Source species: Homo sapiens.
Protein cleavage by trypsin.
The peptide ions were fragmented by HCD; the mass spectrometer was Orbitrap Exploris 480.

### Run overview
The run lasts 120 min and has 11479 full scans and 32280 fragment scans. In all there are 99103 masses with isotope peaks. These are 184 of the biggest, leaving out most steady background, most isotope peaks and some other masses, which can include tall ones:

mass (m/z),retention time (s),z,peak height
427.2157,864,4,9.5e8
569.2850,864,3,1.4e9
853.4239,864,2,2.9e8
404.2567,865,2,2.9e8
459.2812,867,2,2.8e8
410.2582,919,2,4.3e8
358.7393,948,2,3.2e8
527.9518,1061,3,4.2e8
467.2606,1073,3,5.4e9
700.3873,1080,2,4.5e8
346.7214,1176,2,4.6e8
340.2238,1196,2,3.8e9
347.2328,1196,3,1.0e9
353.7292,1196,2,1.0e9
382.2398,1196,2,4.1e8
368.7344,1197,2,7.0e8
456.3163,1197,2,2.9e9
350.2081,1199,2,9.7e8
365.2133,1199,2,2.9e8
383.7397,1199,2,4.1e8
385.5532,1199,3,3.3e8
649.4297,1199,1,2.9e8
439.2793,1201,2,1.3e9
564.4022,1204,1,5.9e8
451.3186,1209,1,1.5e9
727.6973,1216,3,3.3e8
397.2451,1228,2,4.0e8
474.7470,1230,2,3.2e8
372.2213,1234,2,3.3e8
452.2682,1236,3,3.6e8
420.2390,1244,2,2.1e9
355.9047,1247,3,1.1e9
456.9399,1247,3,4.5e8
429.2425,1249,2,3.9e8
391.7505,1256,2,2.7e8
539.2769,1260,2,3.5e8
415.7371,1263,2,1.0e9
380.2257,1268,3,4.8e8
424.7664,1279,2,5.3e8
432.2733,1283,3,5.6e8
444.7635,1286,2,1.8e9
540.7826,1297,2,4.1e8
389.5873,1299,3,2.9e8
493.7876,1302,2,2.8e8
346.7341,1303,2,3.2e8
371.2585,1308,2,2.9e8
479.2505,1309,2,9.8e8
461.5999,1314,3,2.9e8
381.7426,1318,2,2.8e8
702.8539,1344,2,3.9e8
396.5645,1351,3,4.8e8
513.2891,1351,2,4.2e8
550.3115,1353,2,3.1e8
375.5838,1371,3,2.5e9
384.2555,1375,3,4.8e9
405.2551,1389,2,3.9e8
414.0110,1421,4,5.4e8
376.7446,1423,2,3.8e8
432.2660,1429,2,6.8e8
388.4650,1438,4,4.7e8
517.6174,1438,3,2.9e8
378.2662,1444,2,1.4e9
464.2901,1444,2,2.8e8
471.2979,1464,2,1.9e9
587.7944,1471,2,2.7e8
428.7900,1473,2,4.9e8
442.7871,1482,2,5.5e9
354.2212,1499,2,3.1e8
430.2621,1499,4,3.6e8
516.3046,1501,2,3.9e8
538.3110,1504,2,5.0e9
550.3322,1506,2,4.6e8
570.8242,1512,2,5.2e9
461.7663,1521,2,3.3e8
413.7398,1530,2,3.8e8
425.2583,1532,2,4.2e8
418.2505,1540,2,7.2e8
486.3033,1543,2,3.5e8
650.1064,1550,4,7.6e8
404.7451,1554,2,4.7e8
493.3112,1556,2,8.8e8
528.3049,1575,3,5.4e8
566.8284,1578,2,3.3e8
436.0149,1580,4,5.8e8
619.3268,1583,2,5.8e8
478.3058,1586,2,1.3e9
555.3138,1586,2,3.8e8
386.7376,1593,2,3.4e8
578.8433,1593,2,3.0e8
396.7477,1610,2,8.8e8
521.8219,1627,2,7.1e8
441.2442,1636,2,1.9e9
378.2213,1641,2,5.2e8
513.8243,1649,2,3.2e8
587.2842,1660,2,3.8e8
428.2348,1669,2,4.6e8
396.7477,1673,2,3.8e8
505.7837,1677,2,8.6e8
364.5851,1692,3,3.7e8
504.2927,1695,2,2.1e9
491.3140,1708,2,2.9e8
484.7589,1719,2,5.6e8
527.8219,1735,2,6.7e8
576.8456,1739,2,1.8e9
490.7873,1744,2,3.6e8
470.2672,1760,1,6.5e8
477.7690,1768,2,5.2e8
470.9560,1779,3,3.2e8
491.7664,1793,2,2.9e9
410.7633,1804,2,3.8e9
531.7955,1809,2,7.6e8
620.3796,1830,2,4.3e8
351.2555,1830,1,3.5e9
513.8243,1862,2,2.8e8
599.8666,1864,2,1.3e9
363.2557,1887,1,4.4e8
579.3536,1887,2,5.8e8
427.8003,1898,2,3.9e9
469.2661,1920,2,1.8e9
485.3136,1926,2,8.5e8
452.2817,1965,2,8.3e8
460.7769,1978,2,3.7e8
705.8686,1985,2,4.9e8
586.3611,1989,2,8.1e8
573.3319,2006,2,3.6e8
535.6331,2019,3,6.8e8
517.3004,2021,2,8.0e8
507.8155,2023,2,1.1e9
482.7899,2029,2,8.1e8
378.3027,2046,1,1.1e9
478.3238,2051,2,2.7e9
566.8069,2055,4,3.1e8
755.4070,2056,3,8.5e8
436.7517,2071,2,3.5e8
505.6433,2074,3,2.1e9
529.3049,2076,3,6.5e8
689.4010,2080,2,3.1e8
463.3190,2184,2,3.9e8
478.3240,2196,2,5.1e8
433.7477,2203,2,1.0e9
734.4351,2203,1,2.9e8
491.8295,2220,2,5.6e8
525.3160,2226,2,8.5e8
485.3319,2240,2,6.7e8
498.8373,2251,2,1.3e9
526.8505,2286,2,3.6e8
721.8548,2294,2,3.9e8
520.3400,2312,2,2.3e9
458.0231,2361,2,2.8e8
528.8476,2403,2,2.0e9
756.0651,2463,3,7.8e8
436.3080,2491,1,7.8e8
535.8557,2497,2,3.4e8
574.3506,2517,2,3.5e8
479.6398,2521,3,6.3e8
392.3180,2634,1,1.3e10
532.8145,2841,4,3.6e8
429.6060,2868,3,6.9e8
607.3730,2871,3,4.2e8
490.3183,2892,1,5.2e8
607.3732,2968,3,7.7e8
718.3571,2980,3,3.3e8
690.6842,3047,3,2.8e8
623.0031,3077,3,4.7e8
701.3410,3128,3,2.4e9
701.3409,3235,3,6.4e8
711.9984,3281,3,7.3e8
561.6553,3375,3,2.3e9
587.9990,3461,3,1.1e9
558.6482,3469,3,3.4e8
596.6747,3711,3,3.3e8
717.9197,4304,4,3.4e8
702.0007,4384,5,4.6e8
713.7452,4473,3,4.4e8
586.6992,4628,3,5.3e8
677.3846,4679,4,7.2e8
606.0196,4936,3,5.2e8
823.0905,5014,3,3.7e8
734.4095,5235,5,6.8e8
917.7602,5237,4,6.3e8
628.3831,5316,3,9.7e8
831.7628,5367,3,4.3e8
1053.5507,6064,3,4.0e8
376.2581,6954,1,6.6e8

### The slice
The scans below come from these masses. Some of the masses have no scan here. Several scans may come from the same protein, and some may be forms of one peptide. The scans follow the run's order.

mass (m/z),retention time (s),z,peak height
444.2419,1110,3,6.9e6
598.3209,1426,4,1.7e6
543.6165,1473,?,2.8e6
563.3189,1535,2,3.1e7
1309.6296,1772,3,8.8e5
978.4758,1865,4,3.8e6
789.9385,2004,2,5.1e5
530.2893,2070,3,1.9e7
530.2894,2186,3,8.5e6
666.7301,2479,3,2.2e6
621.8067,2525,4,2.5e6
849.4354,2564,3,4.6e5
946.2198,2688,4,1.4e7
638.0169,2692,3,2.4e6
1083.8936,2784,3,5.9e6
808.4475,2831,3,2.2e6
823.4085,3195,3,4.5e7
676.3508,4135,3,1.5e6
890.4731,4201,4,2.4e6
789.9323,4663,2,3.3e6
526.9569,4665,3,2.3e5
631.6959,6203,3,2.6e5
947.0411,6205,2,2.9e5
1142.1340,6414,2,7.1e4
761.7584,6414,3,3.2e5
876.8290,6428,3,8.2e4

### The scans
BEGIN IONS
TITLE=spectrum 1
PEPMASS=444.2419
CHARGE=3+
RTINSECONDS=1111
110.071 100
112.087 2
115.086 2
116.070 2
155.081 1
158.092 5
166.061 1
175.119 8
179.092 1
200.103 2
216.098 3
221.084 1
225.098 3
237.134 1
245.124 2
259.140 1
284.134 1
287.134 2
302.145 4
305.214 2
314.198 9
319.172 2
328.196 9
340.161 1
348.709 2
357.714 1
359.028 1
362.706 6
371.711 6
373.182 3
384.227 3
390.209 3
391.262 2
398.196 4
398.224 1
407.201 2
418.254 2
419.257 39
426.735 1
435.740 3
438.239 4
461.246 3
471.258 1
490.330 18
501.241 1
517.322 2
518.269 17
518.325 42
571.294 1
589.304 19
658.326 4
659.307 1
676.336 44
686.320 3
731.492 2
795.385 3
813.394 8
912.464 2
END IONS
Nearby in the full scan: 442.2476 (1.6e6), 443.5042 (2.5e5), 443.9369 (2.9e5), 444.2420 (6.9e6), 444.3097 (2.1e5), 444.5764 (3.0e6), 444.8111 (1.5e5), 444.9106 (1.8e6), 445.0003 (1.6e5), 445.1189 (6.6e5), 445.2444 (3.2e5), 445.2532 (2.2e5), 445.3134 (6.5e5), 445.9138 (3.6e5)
Peak labels:
110.071 → immonium H
112.087 → immonium R-NH3
158.092 → y1-NH3
175.119 → y1
200.103 → int(AGA)
216.098 → int(SAG)
225.098 → int(HS)
237.134 → int(VH)
245.124 → y2-NH3
287.134 → int(SAGA)
302.145 → y3-NH3
305.214 → intact tag
319.172 → y3
328.196 → b3^2
362.706 → b4-H2O^2
371.711 → b4^2
373.182 → y4-NH3
390.209 → y4
391.262 → a1
398.196 → y9-H2O^2
398.224 → b5-H2O^2
407.201 → y9^2
419.257 → b1
426.735 → b6-H2O^2
435.740 → b6^2
438.239 → precursor-H2O^3
461.246 → y5
471.258 → b7^2
490.330 → a2
501.241 → y6-NH3
518.269 → y6
518.325 → b2
571.294 → y7-H2O
589.304 → y7
658.326 → y8-H2O
659.307 → y8-NH3
676.336 → y8
795.385 → y9-H2O
813.394 → y9
912.464 → y10
Call: [TMTpro]-NVHSAGAAGSR
Chance of being right: 99%

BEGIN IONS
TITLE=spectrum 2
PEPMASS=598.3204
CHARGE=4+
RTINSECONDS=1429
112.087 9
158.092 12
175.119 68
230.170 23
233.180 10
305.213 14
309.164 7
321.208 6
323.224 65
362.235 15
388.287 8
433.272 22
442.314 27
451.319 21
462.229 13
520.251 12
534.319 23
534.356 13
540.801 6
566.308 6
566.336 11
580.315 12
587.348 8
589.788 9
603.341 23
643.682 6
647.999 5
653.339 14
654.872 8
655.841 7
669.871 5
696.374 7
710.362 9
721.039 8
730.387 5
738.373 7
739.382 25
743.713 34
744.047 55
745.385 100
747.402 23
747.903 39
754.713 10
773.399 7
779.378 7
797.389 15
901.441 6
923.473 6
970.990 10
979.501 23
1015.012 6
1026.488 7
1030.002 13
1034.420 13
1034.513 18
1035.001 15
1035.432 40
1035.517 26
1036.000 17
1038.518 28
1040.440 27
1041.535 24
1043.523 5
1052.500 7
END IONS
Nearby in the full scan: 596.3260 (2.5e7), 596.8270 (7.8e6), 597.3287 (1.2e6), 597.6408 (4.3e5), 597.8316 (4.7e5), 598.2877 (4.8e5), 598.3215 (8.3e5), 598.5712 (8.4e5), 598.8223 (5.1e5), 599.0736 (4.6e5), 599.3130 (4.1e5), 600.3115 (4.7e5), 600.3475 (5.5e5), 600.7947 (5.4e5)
Peak labels:
112.087 → immonium R-NH3
158.092 → y1-NH3
175.119 → y1
305.213 → intact tag
362.235 → b1
433.272 → b2
462.229 → y4
540.801 → y7^2
603.341 → b4
643.682 → b14^3
653.339 → y16^3
655.841 → b11^2
696.374 → b16^3
739.382 → b17^3
773.399 → y12-NH3^2
970.990 → y16-NH3^2
979.501 → y16^2
1015.012 → y17^2
Call: [TMTpro]-GAP[Oxidation]GPQGPRGDK[TMTpro]GETGER
Chance of being right: 35%

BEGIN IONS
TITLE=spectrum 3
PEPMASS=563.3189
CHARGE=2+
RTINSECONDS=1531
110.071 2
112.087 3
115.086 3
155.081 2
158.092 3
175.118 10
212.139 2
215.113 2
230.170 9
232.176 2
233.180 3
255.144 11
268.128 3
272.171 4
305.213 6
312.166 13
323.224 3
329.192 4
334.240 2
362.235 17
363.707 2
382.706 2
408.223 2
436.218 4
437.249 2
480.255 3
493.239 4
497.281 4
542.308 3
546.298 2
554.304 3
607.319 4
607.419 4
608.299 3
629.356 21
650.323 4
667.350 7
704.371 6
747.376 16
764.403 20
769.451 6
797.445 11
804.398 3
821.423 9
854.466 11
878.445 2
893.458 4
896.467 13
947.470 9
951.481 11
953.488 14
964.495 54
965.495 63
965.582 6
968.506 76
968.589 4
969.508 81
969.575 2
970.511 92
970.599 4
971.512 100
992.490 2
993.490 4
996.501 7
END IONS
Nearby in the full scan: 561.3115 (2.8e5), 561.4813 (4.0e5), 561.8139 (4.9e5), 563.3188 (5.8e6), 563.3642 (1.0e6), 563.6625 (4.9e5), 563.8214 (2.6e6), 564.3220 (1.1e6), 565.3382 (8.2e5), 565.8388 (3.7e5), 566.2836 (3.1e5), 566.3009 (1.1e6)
Peak labels:
112.087 → immonium R-NH3
158.092 → y1-NH3
175.118 → y1
255.144 → y2-NH3
272.171 → y2
305.213 → intact tag
312.166 → y3-NH3
329.192 → y3
334.240 → a1
362.235 → b1
382.706 → y8^2
650.323 → y7-NH3
667.350 → y7
747.376 → y8-NH3
764.403 → y8
769.451 → a6
797.445 → b6
854.466 → b7
Call: [TMTpro]-GPPGPSGPR
Chance of being right: 98%

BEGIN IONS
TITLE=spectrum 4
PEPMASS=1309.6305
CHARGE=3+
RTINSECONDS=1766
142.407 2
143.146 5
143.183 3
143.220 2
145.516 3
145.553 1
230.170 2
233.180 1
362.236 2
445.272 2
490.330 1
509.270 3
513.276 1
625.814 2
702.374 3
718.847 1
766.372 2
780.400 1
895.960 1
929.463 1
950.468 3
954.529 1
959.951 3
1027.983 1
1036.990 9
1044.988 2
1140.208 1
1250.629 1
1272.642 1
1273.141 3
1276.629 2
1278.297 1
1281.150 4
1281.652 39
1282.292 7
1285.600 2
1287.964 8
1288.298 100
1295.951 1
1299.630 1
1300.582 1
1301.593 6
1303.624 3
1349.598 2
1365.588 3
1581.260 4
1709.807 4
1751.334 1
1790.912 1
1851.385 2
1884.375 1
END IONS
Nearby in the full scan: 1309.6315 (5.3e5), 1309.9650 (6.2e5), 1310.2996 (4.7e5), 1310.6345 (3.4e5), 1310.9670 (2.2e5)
Peak labels:
362.236 → b1
445.272 → b2-CH4SO
509.270 → b2
513.276 → y5
625.814 → y13^2
702.374 → b5-CH4SO
718.847 → y15^2
766.372 → b5
780.400 → y8
929.463 → b8-CH4SO
950.468 → y10
959.951 → y20^2
1027.983 → y22-H2O^2
1036.990 → y22^2
1140.208 → y34^3
1250.629 → y13
1272.642 → y24-H2O^2
1273.141 → y24-NH3^2
1281.652 → y24^2
1288.298 → precursor-CH4SO^3
1301.593 → b12-CH4SO
1303.624 → precursor-H2O^3
1365.588 → b12
1581.260 → y31^2
1709.807 → y34^2
1790.912 → b14-CH4SO
Call: [TMTpro]-GM[Oxidation]P[Oxidation]GSP[Oxidation]GGP[Oxidation]GSDGK[TMTpro]PGPP[Oxidation]GSQGESGRP[Oxidation]GPP[Oxidation]GPSGPR
Chance of being right: 35%

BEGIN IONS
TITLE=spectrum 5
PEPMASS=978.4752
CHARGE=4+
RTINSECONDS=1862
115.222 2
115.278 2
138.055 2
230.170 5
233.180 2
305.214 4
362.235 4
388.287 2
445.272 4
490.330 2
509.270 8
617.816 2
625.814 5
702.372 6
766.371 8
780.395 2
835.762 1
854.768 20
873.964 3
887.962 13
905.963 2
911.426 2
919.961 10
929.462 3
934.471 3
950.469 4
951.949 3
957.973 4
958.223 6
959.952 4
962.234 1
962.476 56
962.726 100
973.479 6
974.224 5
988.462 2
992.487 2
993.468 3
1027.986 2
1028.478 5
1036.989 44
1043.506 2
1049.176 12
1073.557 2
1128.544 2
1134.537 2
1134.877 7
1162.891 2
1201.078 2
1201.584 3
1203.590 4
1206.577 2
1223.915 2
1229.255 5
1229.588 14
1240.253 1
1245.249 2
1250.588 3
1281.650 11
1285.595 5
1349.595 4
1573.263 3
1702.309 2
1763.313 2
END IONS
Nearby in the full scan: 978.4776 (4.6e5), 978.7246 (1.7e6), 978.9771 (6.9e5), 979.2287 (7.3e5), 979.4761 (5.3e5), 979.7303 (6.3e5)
Peak labels:
305.214 → intact tag
362.235 → b1
445.272 → b2-CH4SO
490.330 → int(GK[TMTpro])
509.270 → b2
625.814 → y13^2
702.372 → b5-CH4SO
766.371 → b5
780.395 → y8
835.762 → y23^3
854.768 → y24^3
911.426 → y19^2
919.961 → b14^2
929.462 → b8-CH4SO
950.469 → y10
959.952 → y20^2
962.476 → precursor-CH4SO^4
962.726 → precursor-CH4SO^4 13C
973.479 → y28^3
974.224 → precursor-NH3^4
988.462 → y21^2
992.487 → y29^3
993.468 → b8
1027.986 → y22-H2O^2
1028.478 → y22-NH3^2
1036.989 → y22^2
1049.176 → y31^3
1134.877 → y34^3
1229.588 → b21-NH3^2
1281.650 → y24^2
1285.595 → b12-CH4SO
1349.595 → b12
1573.263 → y31^2
Call: [TMTpro]-GM[Oxidation]P[Oxidation]GSP[Oxidation]GGPGSDGK[TMTpro]PGPP[Oxidation]GSQGESGRP[Oxidation]GP[Oxidation]PGPSGPR
Chance of being right: 35%

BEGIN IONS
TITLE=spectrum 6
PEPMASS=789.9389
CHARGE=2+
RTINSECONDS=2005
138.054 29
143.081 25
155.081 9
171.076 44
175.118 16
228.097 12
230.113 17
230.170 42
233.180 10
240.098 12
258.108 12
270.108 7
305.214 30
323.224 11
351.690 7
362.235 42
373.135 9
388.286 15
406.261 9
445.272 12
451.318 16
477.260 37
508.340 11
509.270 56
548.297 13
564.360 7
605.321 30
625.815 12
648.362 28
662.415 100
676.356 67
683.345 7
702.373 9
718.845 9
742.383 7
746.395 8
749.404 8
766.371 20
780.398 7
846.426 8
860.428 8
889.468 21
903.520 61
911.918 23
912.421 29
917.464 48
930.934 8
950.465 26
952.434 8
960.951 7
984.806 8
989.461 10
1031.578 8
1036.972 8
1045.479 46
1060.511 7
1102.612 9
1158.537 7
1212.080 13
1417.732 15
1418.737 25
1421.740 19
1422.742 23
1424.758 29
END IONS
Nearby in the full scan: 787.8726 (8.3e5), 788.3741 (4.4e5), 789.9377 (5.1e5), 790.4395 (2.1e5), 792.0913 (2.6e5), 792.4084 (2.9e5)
Peak labels:
305.214 → intact tag
362.235 → b1
451.318 → y1
477.260 → b2
508.340 → y2
548.297 → b3
605.321 → b4
648.362 → a5
662.415 → y4
676.356 → b5
846.426 → b7
889.468 → a8
903.520 → y7
917.464 → b8
1031.578 → y9
1102.612 → y10
Call: [TMTpro]-GDAGAP[Oxidation]GAPGGK[TMTpro]
Chance of being right: 75%

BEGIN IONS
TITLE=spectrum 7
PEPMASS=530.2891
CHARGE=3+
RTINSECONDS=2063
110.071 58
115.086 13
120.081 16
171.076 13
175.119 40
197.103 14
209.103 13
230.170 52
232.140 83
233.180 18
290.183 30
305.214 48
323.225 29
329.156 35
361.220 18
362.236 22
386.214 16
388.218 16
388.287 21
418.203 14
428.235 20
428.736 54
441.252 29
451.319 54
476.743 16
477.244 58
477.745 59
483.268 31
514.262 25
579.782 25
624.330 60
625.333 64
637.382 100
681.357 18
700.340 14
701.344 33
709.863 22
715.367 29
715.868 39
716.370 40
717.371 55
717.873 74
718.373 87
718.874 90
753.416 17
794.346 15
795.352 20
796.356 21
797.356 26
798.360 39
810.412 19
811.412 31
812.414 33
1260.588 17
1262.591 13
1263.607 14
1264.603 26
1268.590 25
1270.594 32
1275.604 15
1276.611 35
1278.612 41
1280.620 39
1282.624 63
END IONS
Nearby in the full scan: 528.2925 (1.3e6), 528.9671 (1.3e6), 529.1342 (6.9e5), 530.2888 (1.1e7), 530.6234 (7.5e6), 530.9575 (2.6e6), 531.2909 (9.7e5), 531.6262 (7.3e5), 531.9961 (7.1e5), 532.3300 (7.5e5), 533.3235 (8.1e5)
Peak labels:
120.081 → immonium F
305.214 → intact tag
362.236 → b1
451.319 → y1
476.743 → b6^2
483.268 → y6^2
624.330 → b3
637.382 → y3
681.357 → b4
Call: [TMTpro]-GFDGRN[Deamidated]GEK[TMTpro]
Chance of being right: 40%

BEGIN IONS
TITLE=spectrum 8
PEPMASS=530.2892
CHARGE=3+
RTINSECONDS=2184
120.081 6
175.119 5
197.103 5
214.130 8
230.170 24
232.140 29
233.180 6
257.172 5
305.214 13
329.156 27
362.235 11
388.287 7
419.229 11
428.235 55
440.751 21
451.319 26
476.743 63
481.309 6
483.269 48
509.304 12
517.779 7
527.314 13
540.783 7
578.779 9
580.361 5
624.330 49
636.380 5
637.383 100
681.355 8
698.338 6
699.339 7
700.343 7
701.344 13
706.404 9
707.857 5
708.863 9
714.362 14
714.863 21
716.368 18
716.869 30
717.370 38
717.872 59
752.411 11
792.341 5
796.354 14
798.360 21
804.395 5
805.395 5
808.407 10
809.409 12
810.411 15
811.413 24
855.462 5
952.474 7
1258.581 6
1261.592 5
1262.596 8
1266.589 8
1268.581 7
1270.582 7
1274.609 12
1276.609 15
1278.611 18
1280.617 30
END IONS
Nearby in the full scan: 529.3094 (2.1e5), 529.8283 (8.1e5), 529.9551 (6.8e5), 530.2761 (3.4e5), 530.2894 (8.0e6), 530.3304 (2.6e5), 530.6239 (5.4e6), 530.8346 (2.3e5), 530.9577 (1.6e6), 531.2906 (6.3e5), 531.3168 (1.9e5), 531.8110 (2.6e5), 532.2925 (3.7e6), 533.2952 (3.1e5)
Peak labels:
120.081 → immonium F
305.214 → intact tag
329.156 → int(DGR)
362.235 → b1
419.229 → b5^2
451.319 → y1
476.743 → b6^2
481.309 → a2
483.269 → y6^2
509.304 → b2
540.783 → y7^2
580.361 → y2
624.330 → b3
637.383 → y3
681.355 → b4
752.411 → y4
952.474 → b6
Call: [TMTpro]-GFDGRN[Deamidated]GEK[TMTpro]
Chance of being right: 99%

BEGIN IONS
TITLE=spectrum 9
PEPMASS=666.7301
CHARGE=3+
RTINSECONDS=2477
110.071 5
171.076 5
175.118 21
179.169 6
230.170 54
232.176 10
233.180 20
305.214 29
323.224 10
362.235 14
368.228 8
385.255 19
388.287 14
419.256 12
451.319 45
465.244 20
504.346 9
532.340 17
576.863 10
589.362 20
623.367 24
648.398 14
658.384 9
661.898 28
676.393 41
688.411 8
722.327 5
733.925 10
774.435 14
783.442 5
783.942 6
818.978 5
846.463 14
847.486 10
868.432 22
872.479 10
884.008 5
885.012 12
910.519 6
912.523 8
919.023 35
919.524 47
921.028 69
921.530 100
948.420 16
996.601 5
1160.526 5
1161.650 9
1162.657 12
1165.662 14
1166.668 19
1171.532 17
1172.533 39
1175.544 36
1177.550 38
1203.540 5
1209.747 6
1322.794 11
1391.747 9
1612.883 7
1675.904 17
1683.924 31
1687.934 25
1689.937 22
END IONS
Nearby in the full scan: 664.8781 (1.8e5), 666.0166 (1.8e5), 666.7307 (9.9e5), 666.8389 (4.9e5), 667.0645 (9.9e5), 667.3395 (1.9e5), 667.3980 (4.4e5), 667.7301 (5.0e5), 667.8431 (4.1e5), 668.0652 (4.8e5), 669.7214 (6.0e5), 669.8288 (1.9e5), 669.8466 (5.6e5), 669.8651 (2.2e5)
Peak labels:
305.214 → intact tag
362.235 → b1
419.256 → b2
451.319 → y1
504.346 → a3
532.340 → b3
576.863 → y5^2
589.362 → b4
623.367 → y3
648.398 → a5
658.384 → b5-H2O
661.898 → y7^2
676.393 → b5
688.411 → b9^2
733.925 → y9^2
774.435 → b11^2
818.978 → y11^2
846.463 → b7
872.479 → int(P[Oxidation]GPK[TMTpro]GD)
1209.747 → y6
1322.794 → y7
Call: [TMTpro]-GGLGSP[Oxidation]GPK[TMTpro]GDK[TMTpro]
Chance of being right: 90%

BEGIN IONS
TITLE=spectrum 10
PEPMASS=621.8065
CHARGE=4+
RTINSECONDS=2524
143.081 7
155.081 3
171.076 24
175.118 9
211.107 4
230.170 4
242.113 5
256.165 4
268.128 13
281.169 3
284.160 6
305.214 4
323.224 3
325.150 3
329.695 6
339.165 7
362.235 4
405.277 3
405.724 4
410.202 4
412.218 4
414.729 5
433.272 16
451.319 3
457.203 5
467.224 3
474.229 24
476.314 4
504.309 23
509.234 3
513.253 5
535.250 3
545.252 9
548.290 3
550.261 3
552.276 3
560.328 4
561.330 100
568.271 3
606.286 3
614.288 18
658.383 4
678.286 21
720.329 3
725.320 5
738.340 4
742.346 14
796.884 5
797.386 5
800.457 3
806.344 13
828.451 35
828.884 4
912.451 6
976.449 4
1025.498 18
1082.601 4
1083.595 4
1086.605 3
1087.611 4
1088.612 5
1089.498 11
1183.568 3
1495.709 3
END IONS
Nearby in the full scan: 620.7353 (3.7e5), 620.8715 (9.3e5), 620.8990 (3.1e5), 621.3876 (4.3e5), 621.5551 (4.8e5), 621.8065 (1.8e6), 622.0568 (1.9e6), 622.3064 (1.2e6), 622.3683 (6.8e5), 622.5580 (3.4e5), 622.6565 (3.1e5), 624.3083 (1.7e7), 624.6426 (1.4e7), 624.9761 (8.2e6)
Peak labels:
143.081 → int(AA)
155.081 → int(GP)
171.076 → int(P[Oxidation]G)
175.118 → y1
211.107 → int(PP[Oxidation])
242.113 → int(P[Oxidation]GA)
268.128 → int(GPP[Oxidation])
284.160 → int(P[Oxidation]GL)
305.214 → intact tag
325.150 → int(GPP[Oxidation]G)
339.165 → int(AGPP[Oxidation])
362.235 → b1
405.277 → a2
410.202 → int(PP[Oxidation]GAA)
412.218 → int(P[Oxidation]GLQ)
433.272 → b2
457.203 → y4-NH3
467.224 → int(PP[Oxidation]GAAG)
474.229 → y4
476.314 → a3
504.309 → b3
509.234 → int(P[Oxidation]GPP[Oxidation]GA)
513.253 → y10-CH4SO^2
535.250 → int(PP[Oxidation]GPP[Oxidation]G)
545.252 → y10^2
561.330 → b4
614.288 → y6-CH4SO
658.383 → b5
678.286 → y6
742.346 → y7-CH4SO
796.884 → y17-CH4SO^2
797.386 → y17-CH4SO^2 13C
800.457 → a7
806.344 → y7
828.451 → b7
828.884 → y17^2
912.451 → y9-CH4SO
976.449 → y9
1025.498 → y10-CH4SO
1089.498 → y10
1183.568 → y12-CH4SO
1495.709 → y16-CH4SO
Call: [TMTpro]-GAAGPP[Oxidation]GPP[Oxidation]GAAGTP[Oxidation]GLQGM[Oxidation]P[Oxidation]GER
Chance of being right: 70%

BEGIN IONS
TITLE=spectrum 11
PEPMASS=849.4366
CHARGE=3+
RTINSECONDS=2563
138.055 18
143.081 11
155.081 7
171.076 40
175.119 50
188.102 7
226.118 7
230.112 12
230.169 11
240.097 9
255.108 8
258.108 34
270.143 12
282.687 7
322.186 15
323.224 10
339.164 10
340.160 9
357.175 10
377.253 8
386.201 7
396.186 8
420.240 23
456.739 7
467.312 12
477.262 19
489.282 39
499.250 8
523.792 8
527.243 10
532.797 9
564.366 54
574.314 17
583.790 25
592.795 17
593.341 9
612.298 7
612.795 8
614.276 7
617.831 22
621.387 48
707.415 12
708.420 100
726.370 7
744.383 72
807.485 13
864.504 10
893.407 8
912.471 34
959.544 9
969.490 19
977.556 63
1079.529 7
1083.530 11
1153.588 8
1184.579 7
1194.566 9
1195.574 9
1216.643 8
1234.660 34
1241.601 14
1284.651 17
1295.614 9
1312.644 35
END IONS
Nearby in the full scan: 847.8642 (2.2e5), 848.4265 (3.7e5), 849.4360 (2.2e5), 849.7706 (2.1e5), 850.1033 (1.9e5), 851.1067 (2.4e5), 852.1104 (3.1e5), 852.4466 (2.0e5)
Peak labels:
143.081 → int(P[Oxidation]G-CO)
155.081 → int(GP)
171.076 → int(P[Oxidation]G)
226.118 → int(GPA)
230.112 → int(TGA)
240.097 → int(P[Oxidation]GS-H2O)
258.108 → int(P[Oxidation]GS)
270.143 → int(P[Oxidation]GV)
282.687 → y2^2
339.164 → int(P[Oxidation]GPA)
340.160 → int(PAGN)
357.175 → int(SP[Oxidation]GV)
396.186 → int(P[Oxidation]GPAG)
420.240 → b1
477.262 → b2
489.282 → y7^2
523.792 → y8-H2O^2
527.243 → int(P[Oxidation]GSP[Oxidation]GV)
532.797 → y8^2
564.366 → y2
574.314 → b3
617.831 → y10^2
621.387 → y3
708.420 → y4
726.370 → b5-H2O
744.383 → b5
807.485 → y5
864.504 → y6
912.471 → b7
959.544 → y7-H2O
969.490 → b8
977.556 → y7
1083.530 → b9
1184.579 → b10
1216.643 → y10-H2O
1234.660 → y10
1241.601 → b11
1284.651 → a12
1295.614 → b12-NH3
1312.644 → b12
Call: [TMTpro]-DGPP[Oxidation]GPAGNTGAP[Oxidation]GSP[Oxidation]GVSGP[Oxidation]K[TMTpro]
Chance of being right: 75%

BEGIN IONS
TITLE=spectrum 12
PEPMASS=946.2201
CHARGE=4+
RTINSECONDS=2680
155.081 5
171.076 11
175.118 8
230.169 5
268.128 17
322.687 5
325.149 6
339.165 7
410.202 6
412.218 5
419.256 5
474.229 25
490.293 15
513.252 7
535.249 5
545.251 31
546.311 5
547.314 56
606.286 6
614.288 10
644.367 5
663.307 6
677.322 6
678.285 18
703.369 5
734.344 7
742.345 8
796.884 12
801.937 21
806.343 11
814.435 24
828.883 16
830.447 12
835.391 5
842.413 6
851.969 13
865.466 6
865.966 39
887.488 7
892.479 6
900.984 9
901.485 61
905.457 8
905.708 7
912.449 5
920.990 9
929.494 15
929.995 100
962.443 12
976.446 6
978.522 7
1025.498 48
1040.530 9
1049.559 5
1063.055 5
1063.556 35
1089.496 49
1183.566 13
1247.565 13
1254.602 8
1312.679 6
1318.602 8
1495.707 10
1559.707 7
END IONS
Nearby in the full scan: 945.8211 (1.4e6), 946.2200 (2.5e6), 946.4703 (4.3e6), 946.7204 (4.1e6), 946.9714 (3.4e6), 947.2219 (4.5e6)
Peak labels:
155.081 → int(GP)
171.076 → int(P[Oxidation]G)
175.118 → y1
268.128 → int(GPP[Oxidation])
325.149 → int(GPP[Oxidation]G)
339.165 → int(AGPP[Oxidation])
410.202 → int(PP[Oxidation]GAA)
412.218 → int(P[Oxidation]GLQ)
419.256 → b2
474.229 → y4
490.293 → b3
513.252 → y10-CH4SO^2
535.249 → int(PP[Oxidation]GPP[Oxidation]G)
545.251 → y10^2
547.314 → b4
614.288 → y6-CH4SO
644.367 → b5
678.285 → y6
742.345 → y7-CH4SO
796.884 → y17-CH4SO^2
801.937 → b12^2
806.343 → y7
814.435 → b7
828.883 → y17^2
830.447 → b13^2
865.966 → b14^2
892.479 → b15-H2O^2
901.485 → b15^2
912.449 → y9-CH4SO
920.990 → b16-H2O^2
929.995 → b16^2
962.443 → y20^2
976.446 → y9
978.522 → b17^2
1025.498 → y10-CH4SO
1063.556 → b19^2
1089.496 → y10
1183.566 → y12-CH4SO
1247.565 → y12
1254.602 → y13-CH4SO
1318.602 → y13
1495.707 → y16-CH4SO
1559.707 → y16
Call: [TMTpro]-GGAGPP[Oxidation]GP[Oxidation]EGGK[TMTpro]GAAGPP[Oxidation]GPP[Oxidation]GAAGTP[Oxidation]GLQGM[Oxidation]P[Oxidation]GER
Chance of being right: 70%

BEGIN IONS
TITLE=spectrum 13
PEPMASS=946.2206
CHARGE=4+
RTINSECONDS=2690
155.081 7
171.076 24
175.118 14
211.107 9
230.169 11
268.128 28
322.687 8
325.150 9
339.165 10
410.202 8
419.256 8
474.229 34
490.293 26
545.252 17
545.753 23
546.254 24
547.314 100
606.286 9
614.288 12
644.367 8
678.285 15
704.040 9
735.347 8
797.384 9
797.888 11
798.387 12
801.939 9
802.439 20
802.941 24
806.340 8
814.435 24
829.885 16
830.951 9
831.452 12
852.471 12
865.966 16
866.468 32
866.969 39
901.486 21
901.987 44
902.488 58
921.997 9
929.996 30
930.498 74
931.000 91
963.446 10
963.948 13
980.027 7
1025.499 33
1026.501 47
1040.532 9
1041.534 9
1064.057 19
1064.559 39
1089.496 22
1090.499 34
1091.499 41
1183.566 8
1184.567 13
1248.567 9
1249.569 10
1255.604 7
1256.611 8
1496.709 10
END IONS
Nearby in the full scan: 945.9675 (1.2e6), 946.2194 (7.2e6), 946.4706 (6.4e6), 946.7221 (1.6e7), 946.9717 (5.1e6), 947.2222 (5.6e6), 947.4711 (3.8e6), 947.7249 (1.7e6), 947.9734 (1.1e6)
Peak labels:
175.118 → y1
268.128 → int(GPP[Oxidation])
325.150 → int(GPP[Oxidation]G)
339.165 → int(AGPP[Oxidation])
410.202 → int(PP[Oxidation]GAA)
419.256 → b2
474.229 → y4
490.293 → b3
545.252 → y10^2
547.314 → b4
614.288 → y6-CH4SO
644.367 → b5
678.285 → y6
801.939 → b12^2
806.340 → y7
814.435 → b7
865.966 → b14^2
866.468 → b14^2 13C
866.969 → b14^2 13C2
901.486 → b15^2
901.987 → b15^2 13C
902.488 → b15^2 13C2
929.996 → b16^2
1025.499 → y10-CH4SO
1089.496 → y10
1090.499 → y24^2
1183.566 → y12-CH4SO
Call: [TMTpro]-GGAGPP[Oxidation]GP[Oxidation]EGGK[TMTpro]GAAGPP[Oxidation]GPP[Oxidation]GAAGTP[Oxidation]GLQGM[Oxidation]P[Oxidation]GER
Chance of being right: 30%

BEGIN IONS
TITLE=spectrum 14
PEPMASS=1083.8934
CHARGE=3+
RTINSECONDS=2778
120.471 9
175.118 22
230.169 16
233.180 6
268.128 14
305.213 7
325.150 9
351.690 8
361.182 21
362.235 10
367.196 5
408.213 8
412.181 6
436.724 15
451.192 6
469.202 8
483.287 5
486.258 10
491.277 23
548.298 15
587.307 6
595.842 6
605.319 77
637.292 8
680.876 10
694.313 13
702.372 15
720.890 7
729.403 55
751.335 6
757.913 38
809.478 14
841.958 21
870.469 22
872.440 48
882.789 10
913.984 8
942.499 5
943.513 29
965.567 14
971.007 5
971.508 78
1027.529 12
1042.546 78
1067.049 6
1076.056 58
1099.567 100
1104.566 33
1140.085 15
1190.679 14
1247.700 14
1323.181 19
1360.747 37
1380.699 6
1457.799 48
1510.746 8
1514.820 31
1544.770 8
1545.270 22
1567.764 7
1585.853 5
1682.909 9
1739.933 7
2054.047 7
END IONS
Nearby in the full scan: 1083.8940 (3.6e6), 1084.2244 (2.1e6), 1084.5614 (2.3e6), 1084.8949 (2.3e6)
Peak labels: nothing assigned
Call: unassigned

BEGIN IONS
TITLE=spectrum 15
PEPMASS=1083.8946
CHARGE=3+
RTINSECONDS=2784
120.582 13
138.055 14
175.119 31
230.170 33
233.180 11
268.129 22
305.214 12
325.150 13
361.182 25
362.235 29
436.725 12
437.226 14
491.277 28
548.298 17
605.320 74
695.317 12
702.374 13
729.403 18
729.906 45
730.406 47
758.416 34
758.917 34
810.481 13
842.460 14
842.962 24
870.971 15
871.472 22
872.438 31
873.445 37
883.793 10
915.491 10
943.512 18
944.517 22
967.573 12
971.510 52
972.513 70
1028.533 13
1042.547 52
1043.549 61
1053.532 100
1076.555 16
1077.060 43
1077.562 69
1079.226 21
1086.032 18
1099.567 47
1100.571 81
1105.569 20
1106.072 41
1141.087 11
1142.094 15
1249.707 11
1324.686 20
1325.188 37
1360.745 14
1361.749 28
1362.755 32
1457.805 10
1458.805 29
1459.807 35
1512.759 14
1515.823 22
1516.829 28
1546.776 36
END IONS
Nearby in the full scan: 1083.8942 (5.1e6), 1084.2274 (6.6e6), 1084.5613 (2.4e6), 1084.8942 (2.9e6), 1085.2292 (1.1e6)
Peak labels:
175.119 → y1
268.129 → int(GPP[Oxidation])
305.214 → intact tag
325.150 → int(GGPP[Oxidation])
361.182 → y3
362.235 → b1
491.277 → b2
548.298 → b3
605.320 → b4
702.374 → b5
729.403 → y11^2
872.438 → b7
943.512 → a8
971.510 → b8
1042.547 → b9
1043.549 → b9 13C
1099.567 → b10
1360.745 → y10
1457.805 → y11
Call: [TMTpro]-GEGGPP[Oxidation]GVAGPP[Oxidation]GGSGPAGPP[Oxidation]GP[Oxidation]QGVK[TMTpro]GER
Chance of being right: 30%

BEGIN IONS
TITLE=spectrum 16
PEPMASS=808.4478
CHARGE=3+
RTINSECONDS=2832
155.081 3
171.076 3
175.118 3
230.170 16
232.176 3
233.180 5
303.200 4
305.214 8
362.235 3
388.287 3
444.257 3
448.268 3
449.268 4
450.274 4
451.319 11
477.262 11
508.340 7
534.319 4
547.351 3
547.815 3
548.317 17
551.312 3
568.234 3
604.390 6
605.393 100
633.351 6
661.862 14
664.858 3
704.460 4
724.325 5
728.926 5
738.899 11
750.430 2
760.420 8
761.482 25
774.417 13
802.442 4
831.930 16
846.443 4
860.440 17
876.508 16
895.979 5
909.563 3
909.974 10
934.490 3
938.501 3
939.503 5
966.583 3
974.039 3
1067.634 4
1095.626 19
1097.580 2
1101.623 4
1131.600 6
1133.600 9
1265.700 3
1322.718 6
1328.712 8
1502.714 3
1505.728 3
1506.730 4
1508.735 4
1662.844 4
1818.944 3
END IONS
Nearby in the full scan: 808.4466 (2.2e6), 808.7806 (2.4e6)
Peak labels:
155.081 → int(GP)
171.076 → int(P[Oxidation]G)
303.200 → y3^2
305.214 → intact tag
362.235 → b1
449.268 → a2
451.319 → y1
477.262 → b2
508.340 → y2
548.317 → b5^2
551.312 → y9^2
605.393 → y3
633.351 → b7^2
661.862 → b8^2
664.858 → y12^2
704.460 → y4
738.899 → b10^2
761.482 → y5
774.417 → b11^2
802.442 → precursor-H2O^3
831.930 → b12^2
860.440 → b13^2
876.508 → y6
909.563 → b3
909.974 → b14^2
966.583 → b4
974.039 → y15^2
1067.634 → a5
1095.626 → b5
1101.623 → y9
1265.700 → b7
1322.718 → b8
1328.712 → y12
1662.844 → b12
1818.944 → b14
Call: [TMTpro]-GDK[TMTpro]GEP[Oxidation]GGPGADGVPGK[TMTpro]
Chance of being right: 75%

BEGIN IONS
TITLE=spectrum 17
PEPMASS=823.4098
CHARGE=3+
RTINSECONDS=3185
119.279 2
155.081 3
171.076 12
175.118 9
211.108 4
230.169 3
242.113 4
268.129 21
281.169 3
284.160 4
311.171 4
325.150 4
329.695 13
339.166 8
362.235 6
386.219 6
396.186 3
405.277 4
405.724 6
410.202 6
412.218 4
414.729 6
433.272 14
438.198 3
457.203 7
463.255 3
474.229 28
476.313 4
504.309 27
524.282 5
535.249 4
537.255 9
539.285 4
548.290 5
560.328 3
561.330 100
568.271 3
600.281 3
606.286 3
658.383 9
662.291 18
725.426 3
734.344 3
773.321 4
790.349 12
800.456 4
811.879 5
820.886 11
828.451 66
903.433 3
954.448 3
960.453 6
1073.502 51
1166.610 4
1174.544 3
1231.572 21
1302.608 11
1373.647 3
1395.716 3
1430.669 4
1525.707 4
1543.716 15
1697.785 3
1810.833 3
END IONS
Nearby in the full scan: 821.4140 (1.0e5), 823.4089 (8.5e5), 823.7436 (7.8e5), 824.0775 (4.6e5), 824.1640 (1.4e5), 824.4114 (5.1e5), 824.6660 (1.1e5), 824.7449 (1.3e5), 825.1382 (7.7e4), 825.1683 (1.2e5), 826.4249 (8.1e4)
Peak labels:
155.081 → int(GP)
171.076 → int(P[Oxidation]G)
175.118 → y1
211.108 → int(PP[Oxidation])
242.113 → int(P[Oxidation]GA)
268.129 → int(GPP[Oxidation])
284.160 → int(P[Oxidation]GL)
325.150 → int(GPP[Oxidation]G)
339.166 → int(AGPP[Oxidation])
362.235 → b1
405.277 → a2
410.202 → int(PP[Oxidation]GAA)
412.218 → int(P[Oxidation]GLQ)
433.272 → b2
438.198 → int(P[Oxidation]GPP[Oxidation]G)
457.203 → y4-NH3
474.229 → y4
476.313 → a3
504.309 → b3
535.249 → int(PP[Oxidation]GPP[Oxidation]G)
537.255 → y10^2
561.330 → b4
600.281 → int(P[Oxidation]GLQGM)
658.383 → b5
662.291 → y6
773.321 → y7-NH3
790.349 → y7
800.456 → a7
811.879 → y17-H2O^2
820.886 → y17^2
828.451 → b7
903.433 → y8
954.448 → y20^2
960.453 → y9
1073.502 → y10
1166.610 → b11
1174.544 → y11
1231.572 → y12
1302.608 → y13
1373.647 → y14
1395.716 → b14
1430.669 → y15
1525.707 → y16-H2O
1543.716 → y16
1697.785 → y18
1810.833 → y19
Call: [TMTpro]-GAAGPP[Oxidation]GPP[Oxidation]GAAGTP[Oxidation]GLQGMP[Oxidation]GER
Chance of being right: 75%

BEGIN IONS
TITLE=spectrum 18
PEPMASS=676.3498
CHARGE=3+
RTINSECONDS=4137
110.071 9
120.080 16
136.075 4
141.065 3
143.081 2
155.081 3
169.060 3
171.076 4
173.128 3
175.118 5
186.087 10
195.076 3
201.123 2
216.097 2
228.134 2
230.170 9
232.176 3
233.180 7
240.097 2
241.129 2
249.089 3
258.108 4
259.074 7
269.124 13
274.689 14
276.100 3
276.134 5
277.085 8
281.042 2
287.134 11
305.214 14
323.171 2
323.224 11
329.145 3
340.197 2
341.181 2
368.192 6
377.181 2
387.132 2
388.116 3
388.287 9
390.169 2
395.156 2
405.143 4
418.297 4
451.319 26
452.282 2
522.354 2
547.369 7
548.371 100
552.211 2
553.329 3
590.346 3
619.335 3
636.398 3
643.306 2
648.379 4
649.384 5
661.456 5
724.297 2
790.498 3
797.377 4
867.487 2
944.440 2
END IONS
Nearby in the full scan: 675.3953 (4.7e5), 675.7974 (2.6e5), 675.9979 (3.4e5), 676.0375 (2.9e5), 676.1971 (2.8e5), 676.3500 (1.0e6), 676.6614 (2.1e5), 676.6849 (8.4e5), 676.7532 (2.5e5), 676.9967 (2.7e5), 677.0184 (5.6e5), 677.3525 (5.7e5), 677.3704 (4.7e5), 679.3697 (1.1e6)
Peak labels:
120.080 → immonium F
169.060 → b2-NH3
173.128 → int(TV-CO)
186.087 → b2
201.123 → int(TV)
216.097 → int(NT)
228.134 → int(VQ)
240.097 → int(QE-H2O)
249.089 → int(M[Oxidation]E-CO)
258.108 → int(QE)
259.074 → int(M[Oxidation]E-H2O)
269.124 → b3-H2O
274.689 → y2^2
276.100 → int(QM[Oxidation])
276.134 → int(FQ)
277.085 → int(M[Oxidation]E)
287.134 → b3
305.214 → intact tag
329.145 → int(QEA)
368.192 → b4-H2O
377.181 → int(TFQ)
387.132 → int(QM[Oxidation]E-H2O)
390.169 → int(M[Oxidation]EL)
405.143 → int(QM[Oxidation]E)
451.319 → y1
548.371 → y2
552.211 → int(FQM[Oxidation]E)
643.306 → b6
661.456 → y3
790.498 → y4
797.377 → b8-H2O
944.440 → b9-H2O
Call: ANTVQEATFQM[Oxidation]ELPK[TMTpro]
Chance of being right: 99%

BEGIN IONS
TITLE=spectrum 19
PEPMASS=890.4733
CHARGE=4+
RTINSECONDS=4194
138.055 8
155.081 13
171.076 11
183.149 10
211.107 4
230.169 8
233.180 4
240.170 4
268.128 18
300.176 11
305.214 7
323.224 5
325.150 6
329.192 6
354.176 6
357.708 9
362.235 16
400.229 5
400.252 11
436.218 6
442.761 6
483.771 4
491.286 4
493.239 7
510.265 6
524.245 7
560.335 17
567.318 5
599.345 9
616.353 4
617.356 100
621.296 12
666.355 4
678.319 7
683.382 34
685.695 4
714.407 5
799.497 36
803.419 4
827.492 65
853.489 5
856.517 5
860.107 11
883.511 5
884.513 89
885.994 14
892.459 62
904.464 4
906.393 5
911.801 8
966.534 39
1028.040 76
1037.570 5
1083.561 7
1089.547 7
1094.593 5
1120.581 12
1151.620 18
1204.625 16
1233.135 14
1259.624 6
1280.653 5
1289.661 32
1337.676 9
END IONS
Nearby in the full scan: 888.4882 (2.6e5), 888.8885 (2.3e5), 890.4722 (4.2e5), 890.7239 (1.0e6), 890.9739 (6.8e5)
Peak labels:
155.081 → int(GP)
171.076 → int(P[Oxidation]G)
211.107 → int(PP[Oxidation])
268.128 → int(GPP[Oxidation])
305.214 → intact tag
325.150 → int(GPP[Oxidation]G)
329.192 → y3
354.176 → int(PAGQ)
362.235 → b1
400.229 → y4
436.218 → int(PP[Oxidation]GPA)
483.771 → y10^2
493.239 → int(PP[Oxidation]GPAG)
524.245 → int(P[Oxidation]GPAGQ)
560.335 → b3
599.345 → b4-H2O
617.356 → b4
666.355 → y7-NH3
683.382 → y7
685.695 → y19^3
714.407 → b5
799.497 → a6
803.419 → y23^3
827.492 → b6
853.489 → y9
856.517 → a7
860.107 → y25^3
884.513 → b7
892.459 → y26^3
904.464 → int(P[Oxidation]GDK[TMTpro]GE)
966.534 → y10
1028.040 → y19^2
1037.570 → y11
1083.561 → y20-NH3^2
1094.593 → y12
1120.581 → y21^2
1204.625 → b20^2
1233.135 → b21^2
1280.653 → y14
1289.661 → y25^2
1337.676 → y15
Call: [TMTpro]-GPTGPIGPP[Oxidation]GPAGQP[Oxidation]GDK[TMTpro]GEGGAP[Oxidation]GLP[Oxidation]GIAGPR
Chance of being right: 70%

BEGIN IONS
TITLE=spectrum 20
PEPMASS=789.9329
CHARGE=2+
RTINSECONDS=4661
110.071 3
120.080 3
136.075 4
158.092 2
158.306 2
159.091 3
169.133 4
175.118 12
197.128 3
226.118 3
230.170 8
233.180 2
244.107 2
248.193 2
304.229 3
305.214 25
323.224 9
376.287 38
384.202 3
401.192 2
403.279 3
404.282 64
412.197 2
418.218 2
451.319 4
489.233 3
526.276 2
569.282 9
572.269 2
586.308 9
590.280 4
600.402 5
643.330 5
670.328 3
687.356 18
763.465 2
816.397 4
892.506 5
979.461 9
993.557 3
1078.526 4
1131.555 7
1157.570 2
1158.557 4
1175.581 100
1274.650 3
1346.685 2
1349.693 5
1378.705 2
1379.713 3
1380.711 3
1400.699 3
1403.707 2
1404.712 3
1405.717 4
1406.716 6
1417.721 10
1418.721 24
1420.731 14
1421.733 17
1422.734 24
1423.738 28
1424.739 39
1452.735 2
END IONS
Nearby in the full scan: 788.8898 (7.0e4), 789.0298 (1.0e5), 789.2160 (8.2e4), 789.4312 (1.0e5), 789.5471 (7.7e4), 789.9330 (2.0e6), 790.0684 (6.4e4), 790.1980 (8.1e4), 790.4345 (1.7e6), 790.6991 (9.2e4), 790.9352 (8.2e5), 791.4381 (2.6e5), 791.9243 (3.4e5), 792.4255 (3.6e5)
Peak labels:
136.075 → immonium Y
158.092 → y1-NH3
159.091 → immonium W
169.133 → int(PV-CO)
175.118 → y1
197.128 → int(PV)
226.118 → int(PAG)
244.107 → int(GW)
305.214 → intact tag
376.287 → a1
401.192 → y3-NH3
404.282 → b1
412.197 → int(PAGW)
418.218 → y3
489.233 → int(PVYE)
569.282 → y5-NH3
586.308 → y5
590.280 → int(PVYET)
600.402 → b3
670.328 → y6-NH3
687.356 → y6
763.465 → b4
816.397 → y7
892.506 → b5
979.461 → y8
993.557 → b6
1078.526 → y9
1157.570 → y10-H2O
1158.557 → y10-NH3
1175.581 → y10
Call: [TMTpro]-VPVYETPAGWR
Chance of being right: 99%

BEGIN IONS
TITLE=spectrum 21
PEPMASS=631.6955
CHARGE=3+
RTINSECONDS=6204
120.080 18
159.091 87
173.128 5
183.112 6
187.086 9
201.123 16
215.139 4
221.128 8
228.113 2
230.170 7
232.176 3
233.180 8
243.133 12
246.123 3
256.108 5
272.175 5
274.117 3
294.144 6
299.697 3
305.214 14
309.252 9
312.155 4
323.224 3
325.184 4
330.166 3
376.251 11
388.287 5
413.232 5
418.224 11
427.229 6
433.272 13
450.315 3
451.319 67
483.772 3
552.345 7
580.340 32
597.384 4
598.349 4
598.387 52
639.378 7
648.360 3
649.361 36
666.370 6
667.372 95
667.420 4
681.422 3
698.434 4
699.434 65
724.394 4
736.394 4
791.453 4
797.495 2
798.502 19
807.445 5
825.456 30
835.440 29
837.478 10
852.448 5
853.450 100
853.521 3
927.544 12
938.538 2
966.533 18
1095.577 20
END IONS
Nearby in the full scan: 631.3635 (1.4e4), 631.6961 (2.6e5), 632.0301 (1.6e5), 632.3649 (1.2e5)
Peak labels:
120.080 → immonium F
159.091 → immonium W
173.128 → int(VT-CO)
183.112 → int(VT-H2O)
201.123 → int(VT)
215.139 → int(IE-CO)
243.133 → int(IE)
246.123 → int(SW-CO)
256.108 → int(SW-H2O)
274.117 → int(SW)
299.697 → y2^2
305.214 → intact tag
312.155 → int(EVT-H2O)
330.166 → int(EVT)
376.251 → b1
433.272 → b2
451.319 → y1
552.345 → a3
580.340 → b3
598.387 → y2
639.378 → a4
649.361 → b4-H2O
667.372 → b4
681.422 → y3-H2O
699.434 → y3
798.502 → y4
825.456 → a5
835.440 → b5-H2O
853.450 → b5
927.544 → y5
938.538 → a6
966.533 → b6
1095.577 → b7
Call: [TMTpro]-AGFSWIEVTFK[TMTpro]
Chance of being right: 99%

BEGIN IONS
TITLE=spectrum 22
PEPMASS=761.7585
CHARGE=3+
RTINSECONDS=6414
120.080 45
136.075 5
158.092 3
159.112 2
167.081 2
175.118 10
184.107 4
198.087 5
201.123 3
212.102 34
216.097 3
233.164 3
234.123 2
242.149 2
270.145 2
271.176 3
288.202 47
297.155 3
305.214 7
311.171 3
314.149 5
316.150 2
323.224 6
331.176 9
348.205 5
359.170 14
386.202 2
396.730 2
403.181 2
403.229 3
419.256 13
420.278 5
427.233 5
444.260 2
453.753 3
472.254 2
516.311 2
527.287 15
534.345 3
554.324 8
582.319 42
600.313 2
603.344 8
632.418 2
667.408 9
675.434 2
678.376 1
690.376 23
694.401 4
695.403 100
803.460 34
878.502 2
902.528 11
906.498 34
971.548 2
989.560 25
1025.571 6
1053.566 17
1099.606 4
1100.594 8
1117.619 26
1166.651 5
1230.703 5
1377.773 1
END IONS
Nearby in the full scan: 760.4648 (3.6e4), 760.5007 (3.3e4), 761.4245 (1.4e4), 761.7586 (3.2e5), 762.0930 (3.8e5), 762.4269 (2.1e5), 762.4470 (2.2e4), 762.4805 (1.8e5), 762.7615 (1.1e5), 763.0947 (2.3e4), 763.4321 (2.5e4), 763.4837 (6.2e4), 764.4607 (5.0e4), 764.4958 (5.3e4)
Peak labels:
120.080 → immonium F
136.075 → immonium Y
158.092 → y1-NH3
175.118 → y1
184.107 → int(PN-CO)
198.087 → int(QS-H2O)
201.123 → int(LS)
212.102 → int(PN)
216.097 → int(QS)
242.149 → int(IQ)
271.176 → y2-NH3
288.202 → y2
305.214 → intact tag
316.150 → int(SID)
359.170 → int(PNF)
386.202 → y3-NH3
403.181 → int(SSID)
403.229 → y3
419.256 → b1
472.254 → int(LPNF)
516.311 → y4
554.324 → a2
582.319 → b2
600.313 → int(PNFIQ)
603.344 → y5
667.408 → a3
678.376 → b3-NH3
690.376 → y6
695.403 → b3
803.460 → y7
878.502 → a5
902.528 → y8
906.498 → b5
971.548 → y9-H2O
989.560 → y9
1025.571 → a6
1053.566 → b6
1099.606 → y10-H2O
1100.594 → y10-NH3
1117.619 → y10
1166.651 → b7
1230.703 → y11
1377.773 → y12
Call: [TMTpro]-NYLPNFIQSVLSSIDLR
Chance of being right: 99%

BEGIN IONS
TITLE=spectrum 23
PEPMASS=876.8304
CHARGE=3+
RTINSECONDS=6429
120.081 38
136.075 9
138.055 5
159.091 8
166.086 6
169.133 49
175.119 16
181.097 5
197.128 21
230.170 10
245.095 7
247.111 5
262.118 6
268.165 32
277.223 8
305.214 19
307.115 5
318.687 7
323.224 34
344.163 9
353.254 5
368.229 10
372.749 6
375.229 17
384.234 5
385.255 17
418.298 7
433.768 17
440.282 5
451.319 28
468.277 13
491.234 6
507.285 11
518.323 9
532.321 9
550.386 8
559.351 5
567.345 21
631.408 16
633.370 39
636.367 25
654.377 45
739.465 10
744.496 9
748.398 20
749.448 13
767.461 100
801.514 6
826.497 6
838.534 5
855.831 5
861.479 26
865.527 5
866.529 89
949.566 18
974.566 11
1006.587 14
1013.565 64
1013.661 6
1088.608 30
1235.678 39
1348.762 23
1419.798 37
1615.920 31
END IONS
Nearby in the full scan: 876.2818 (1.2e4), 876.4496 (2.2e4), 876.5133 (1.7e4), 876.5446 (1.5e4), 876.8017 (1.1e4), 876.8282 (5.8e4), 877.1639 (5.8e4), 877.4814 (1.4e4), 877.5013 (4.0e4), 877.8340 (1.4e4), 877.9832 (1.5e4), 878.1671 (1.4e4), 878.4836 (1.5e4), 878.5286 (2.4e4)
Peak labels:
120.081 → immonium F
136.075 → immonium Y
169.133 → int(PV-CO)
175.119 → y1
197.128 → int(PV)
245.095 → int(M[Oxidation]P)
247.111 → int(VM[Oxidation])
262.118 → int(FN)
268.165 → int(PVA)
305.214 → intact tag
344.163 → int(VM[Oxidation]P)
368.229 → y3-NH3
385.255 → y3
440.282 → a1
468.277 → b1
532.321 → y4
567.345 → b2
633.370 → y5
636.367 → b3-H2O
654.377 → b3
739.465 → a4
748.398 → y6
749.448 → b4-H2O
767.461 → b4
838.534 → a5
861.479 → y7
866.529 → b5
949.566 → b6-CH4SO
974.566 → y8
1013.565 → b6
1088.608 → y9
1235.678 → y10
1348.762 → y11
1419.798 → y12
1615.920 → y14
Call: [TMTpro]-YVSLVM[Oxidation]PVALFNLIDTFPLR
Chance of being right: 99%

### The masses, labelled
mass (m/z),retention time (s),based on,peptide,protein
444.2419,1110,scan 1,[TMTpro]-NVHSAGAAGSR,a variant or close relative of ITIH4
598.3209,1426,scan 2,[TMTpro]-GAP[Oxidation]GPQGPRGDK[TMTpro]GETGER (only a guess),"COL3A1, if the peptide is right"
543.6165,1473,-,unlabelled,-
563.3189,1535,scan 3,[TMTpro]-GPPGPSGPR,COL3A1 (or a close relative)
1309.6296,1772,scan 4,[TMTpro]-GM[Oxidation]P[Oxidation]GSP[Oxidation]GGP[Oxidation]GSDGK[TMTpro]PGPP[Oxidation]GSQGESGRP[Oxidation]GPP[Oxidation]GPSGPR (only a guess),"COL3A1, if the peptide is right"
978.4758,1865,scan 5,[TMTpro]-GM[Oxidation]P[Oxidation]GSP[Oxidation]GGPGSDGK[TMTpro]PGPP[Oxidation]GSQGESGRP[Oxidation]GP[Oxidation]PGPSGPR (only a guess),"COL3A1, if the peptide is right"
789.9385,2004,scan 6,[TMTpro]-GDAGAP[Oxidation]GAPGGK[TMTpro] (uncertain),"COL3A1, if the peptide is right"
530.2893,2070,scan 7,[TMTpro]-GFDGRN[Deamidated]GEK[TMTpro] (only a guess),"COL3A1, if the peptide is right"
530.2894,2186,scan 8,[TMTpro]-GFDGRN[Deamidated]GEK[TMTpro],COL3A1
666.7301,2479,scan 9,[TMTpro]-GGLGSP[Oxidation]GPK[TMTpro]GDK[TMTpro],COL3A1
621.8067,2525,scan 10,[TMTpro]-GAAGPP[Oxidation]GPP[Oxidation]GAAGTP[Oxidation]GLQGM[Oxidation]P[Oxidation]GER (uncertain),"COL3A1, if the peptide is right"
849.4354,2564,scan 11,[TMTpro]-DGPP[Oxidation]GPAGNTGAP[Oxidation]GSP[Oxidation]GVSGP[Oxidation]K[TMTpro] (uncertain),"COL3A1, if the peptide is right"
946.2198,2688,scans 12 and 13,[TMTpro]-GGAGPP[Oxidation]GP[Oxidation]EGGK[TMTpro]GAAGPP[Oxidation]GPP[Oxidation]GAAGTP[Oxidation]GLQGM[Oxidation]P[Oxidation]GER (uncertain),"COL3A1, if the peptide is right"
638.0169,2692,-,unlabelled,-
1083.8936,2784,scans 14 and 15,[TMTpro]-GEGGPP[Oxidation]GVAGPP[Oxidation]GGSGPAGPP[Oxidation]GP[Oxidation]QGVK[TMTpro]GER (only a guess),"COL3A1, if the peptide is right"
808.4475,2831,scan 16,[TMTpro]-GDK[TMTpro]GEP[Oxidation]GGPGADGVPGK[TMTpro] (uncertain),"COL3A1, if the peptide is right"
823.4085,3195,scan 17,[TMTpro]-GAAGPP[Oxidation]GPP[Oxidation]GAAGTP[Oxidation]GLQGMP[Oxidation]GER (uncertain),"COL3A1, if the peptide is right"
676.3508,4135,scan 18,ANTVQEATFQM[Oxidation]ELPK[TMTpro],ITIH4
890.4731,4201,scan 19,[TMTpro]-GPTGPIGPP[Oxidation]GPAGQP[Oxidation]GDK[TMTpro]GEGGAP[Oxidation]GLP[Oxidation]GIAGPR (uncertain),"COL3A1, if the peptide is right"
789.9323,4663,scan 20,[TMTpro]-VPVYETPAGWR,PGM5
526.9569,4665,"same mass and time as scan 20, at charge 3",[TMTpro]-VPVYETPAGWR,PGM5
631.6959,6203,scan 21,[TMTpro]-AGFSWIEVTFK[TMTpro],ITIH4
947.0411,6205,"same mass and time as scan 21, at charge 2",[TMTpro]-AGFSWIEVTFK[TMTpro],ITIH4
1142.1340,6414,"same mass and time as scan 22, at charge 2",[TMTpro]-NYLPNFIQSVLSSIDLR,PGM5
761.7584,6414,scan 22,[TMTpro]-NYLPNFIQSVLSSIDLR,PGM5
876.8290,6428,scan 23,[TMTpro]-YVSLVM[Oxidation]PVALFNLIDTFPLR,SRPX

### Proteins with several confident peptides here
- Scans 1, 18 and 21: 3 peptides of Inter-alpha-trypsin inhibitor heavy chain H4 (ITIH4, Q14624) or of its close relatives.
- Scans 3, 8 and 9: 3 peptides of Collagen alpha-1(III) chain (COL3A1, P02461). These scans cover residues 267-275, 564-572 and 732-743 of its 1466 residues. 1 of the peptides could also come from a close relative. Scans 2, 4, 5, 6, 7, 10, 11, 12, 13, 15, 16, 17 and 19 may belong here too.
- Scans 20 and 22: 2 peptides of Phosphoglucomutase-like protein 5 (PGM5, Q15124). These scans cover residues 39-55 and 355-365 of its 567 residues.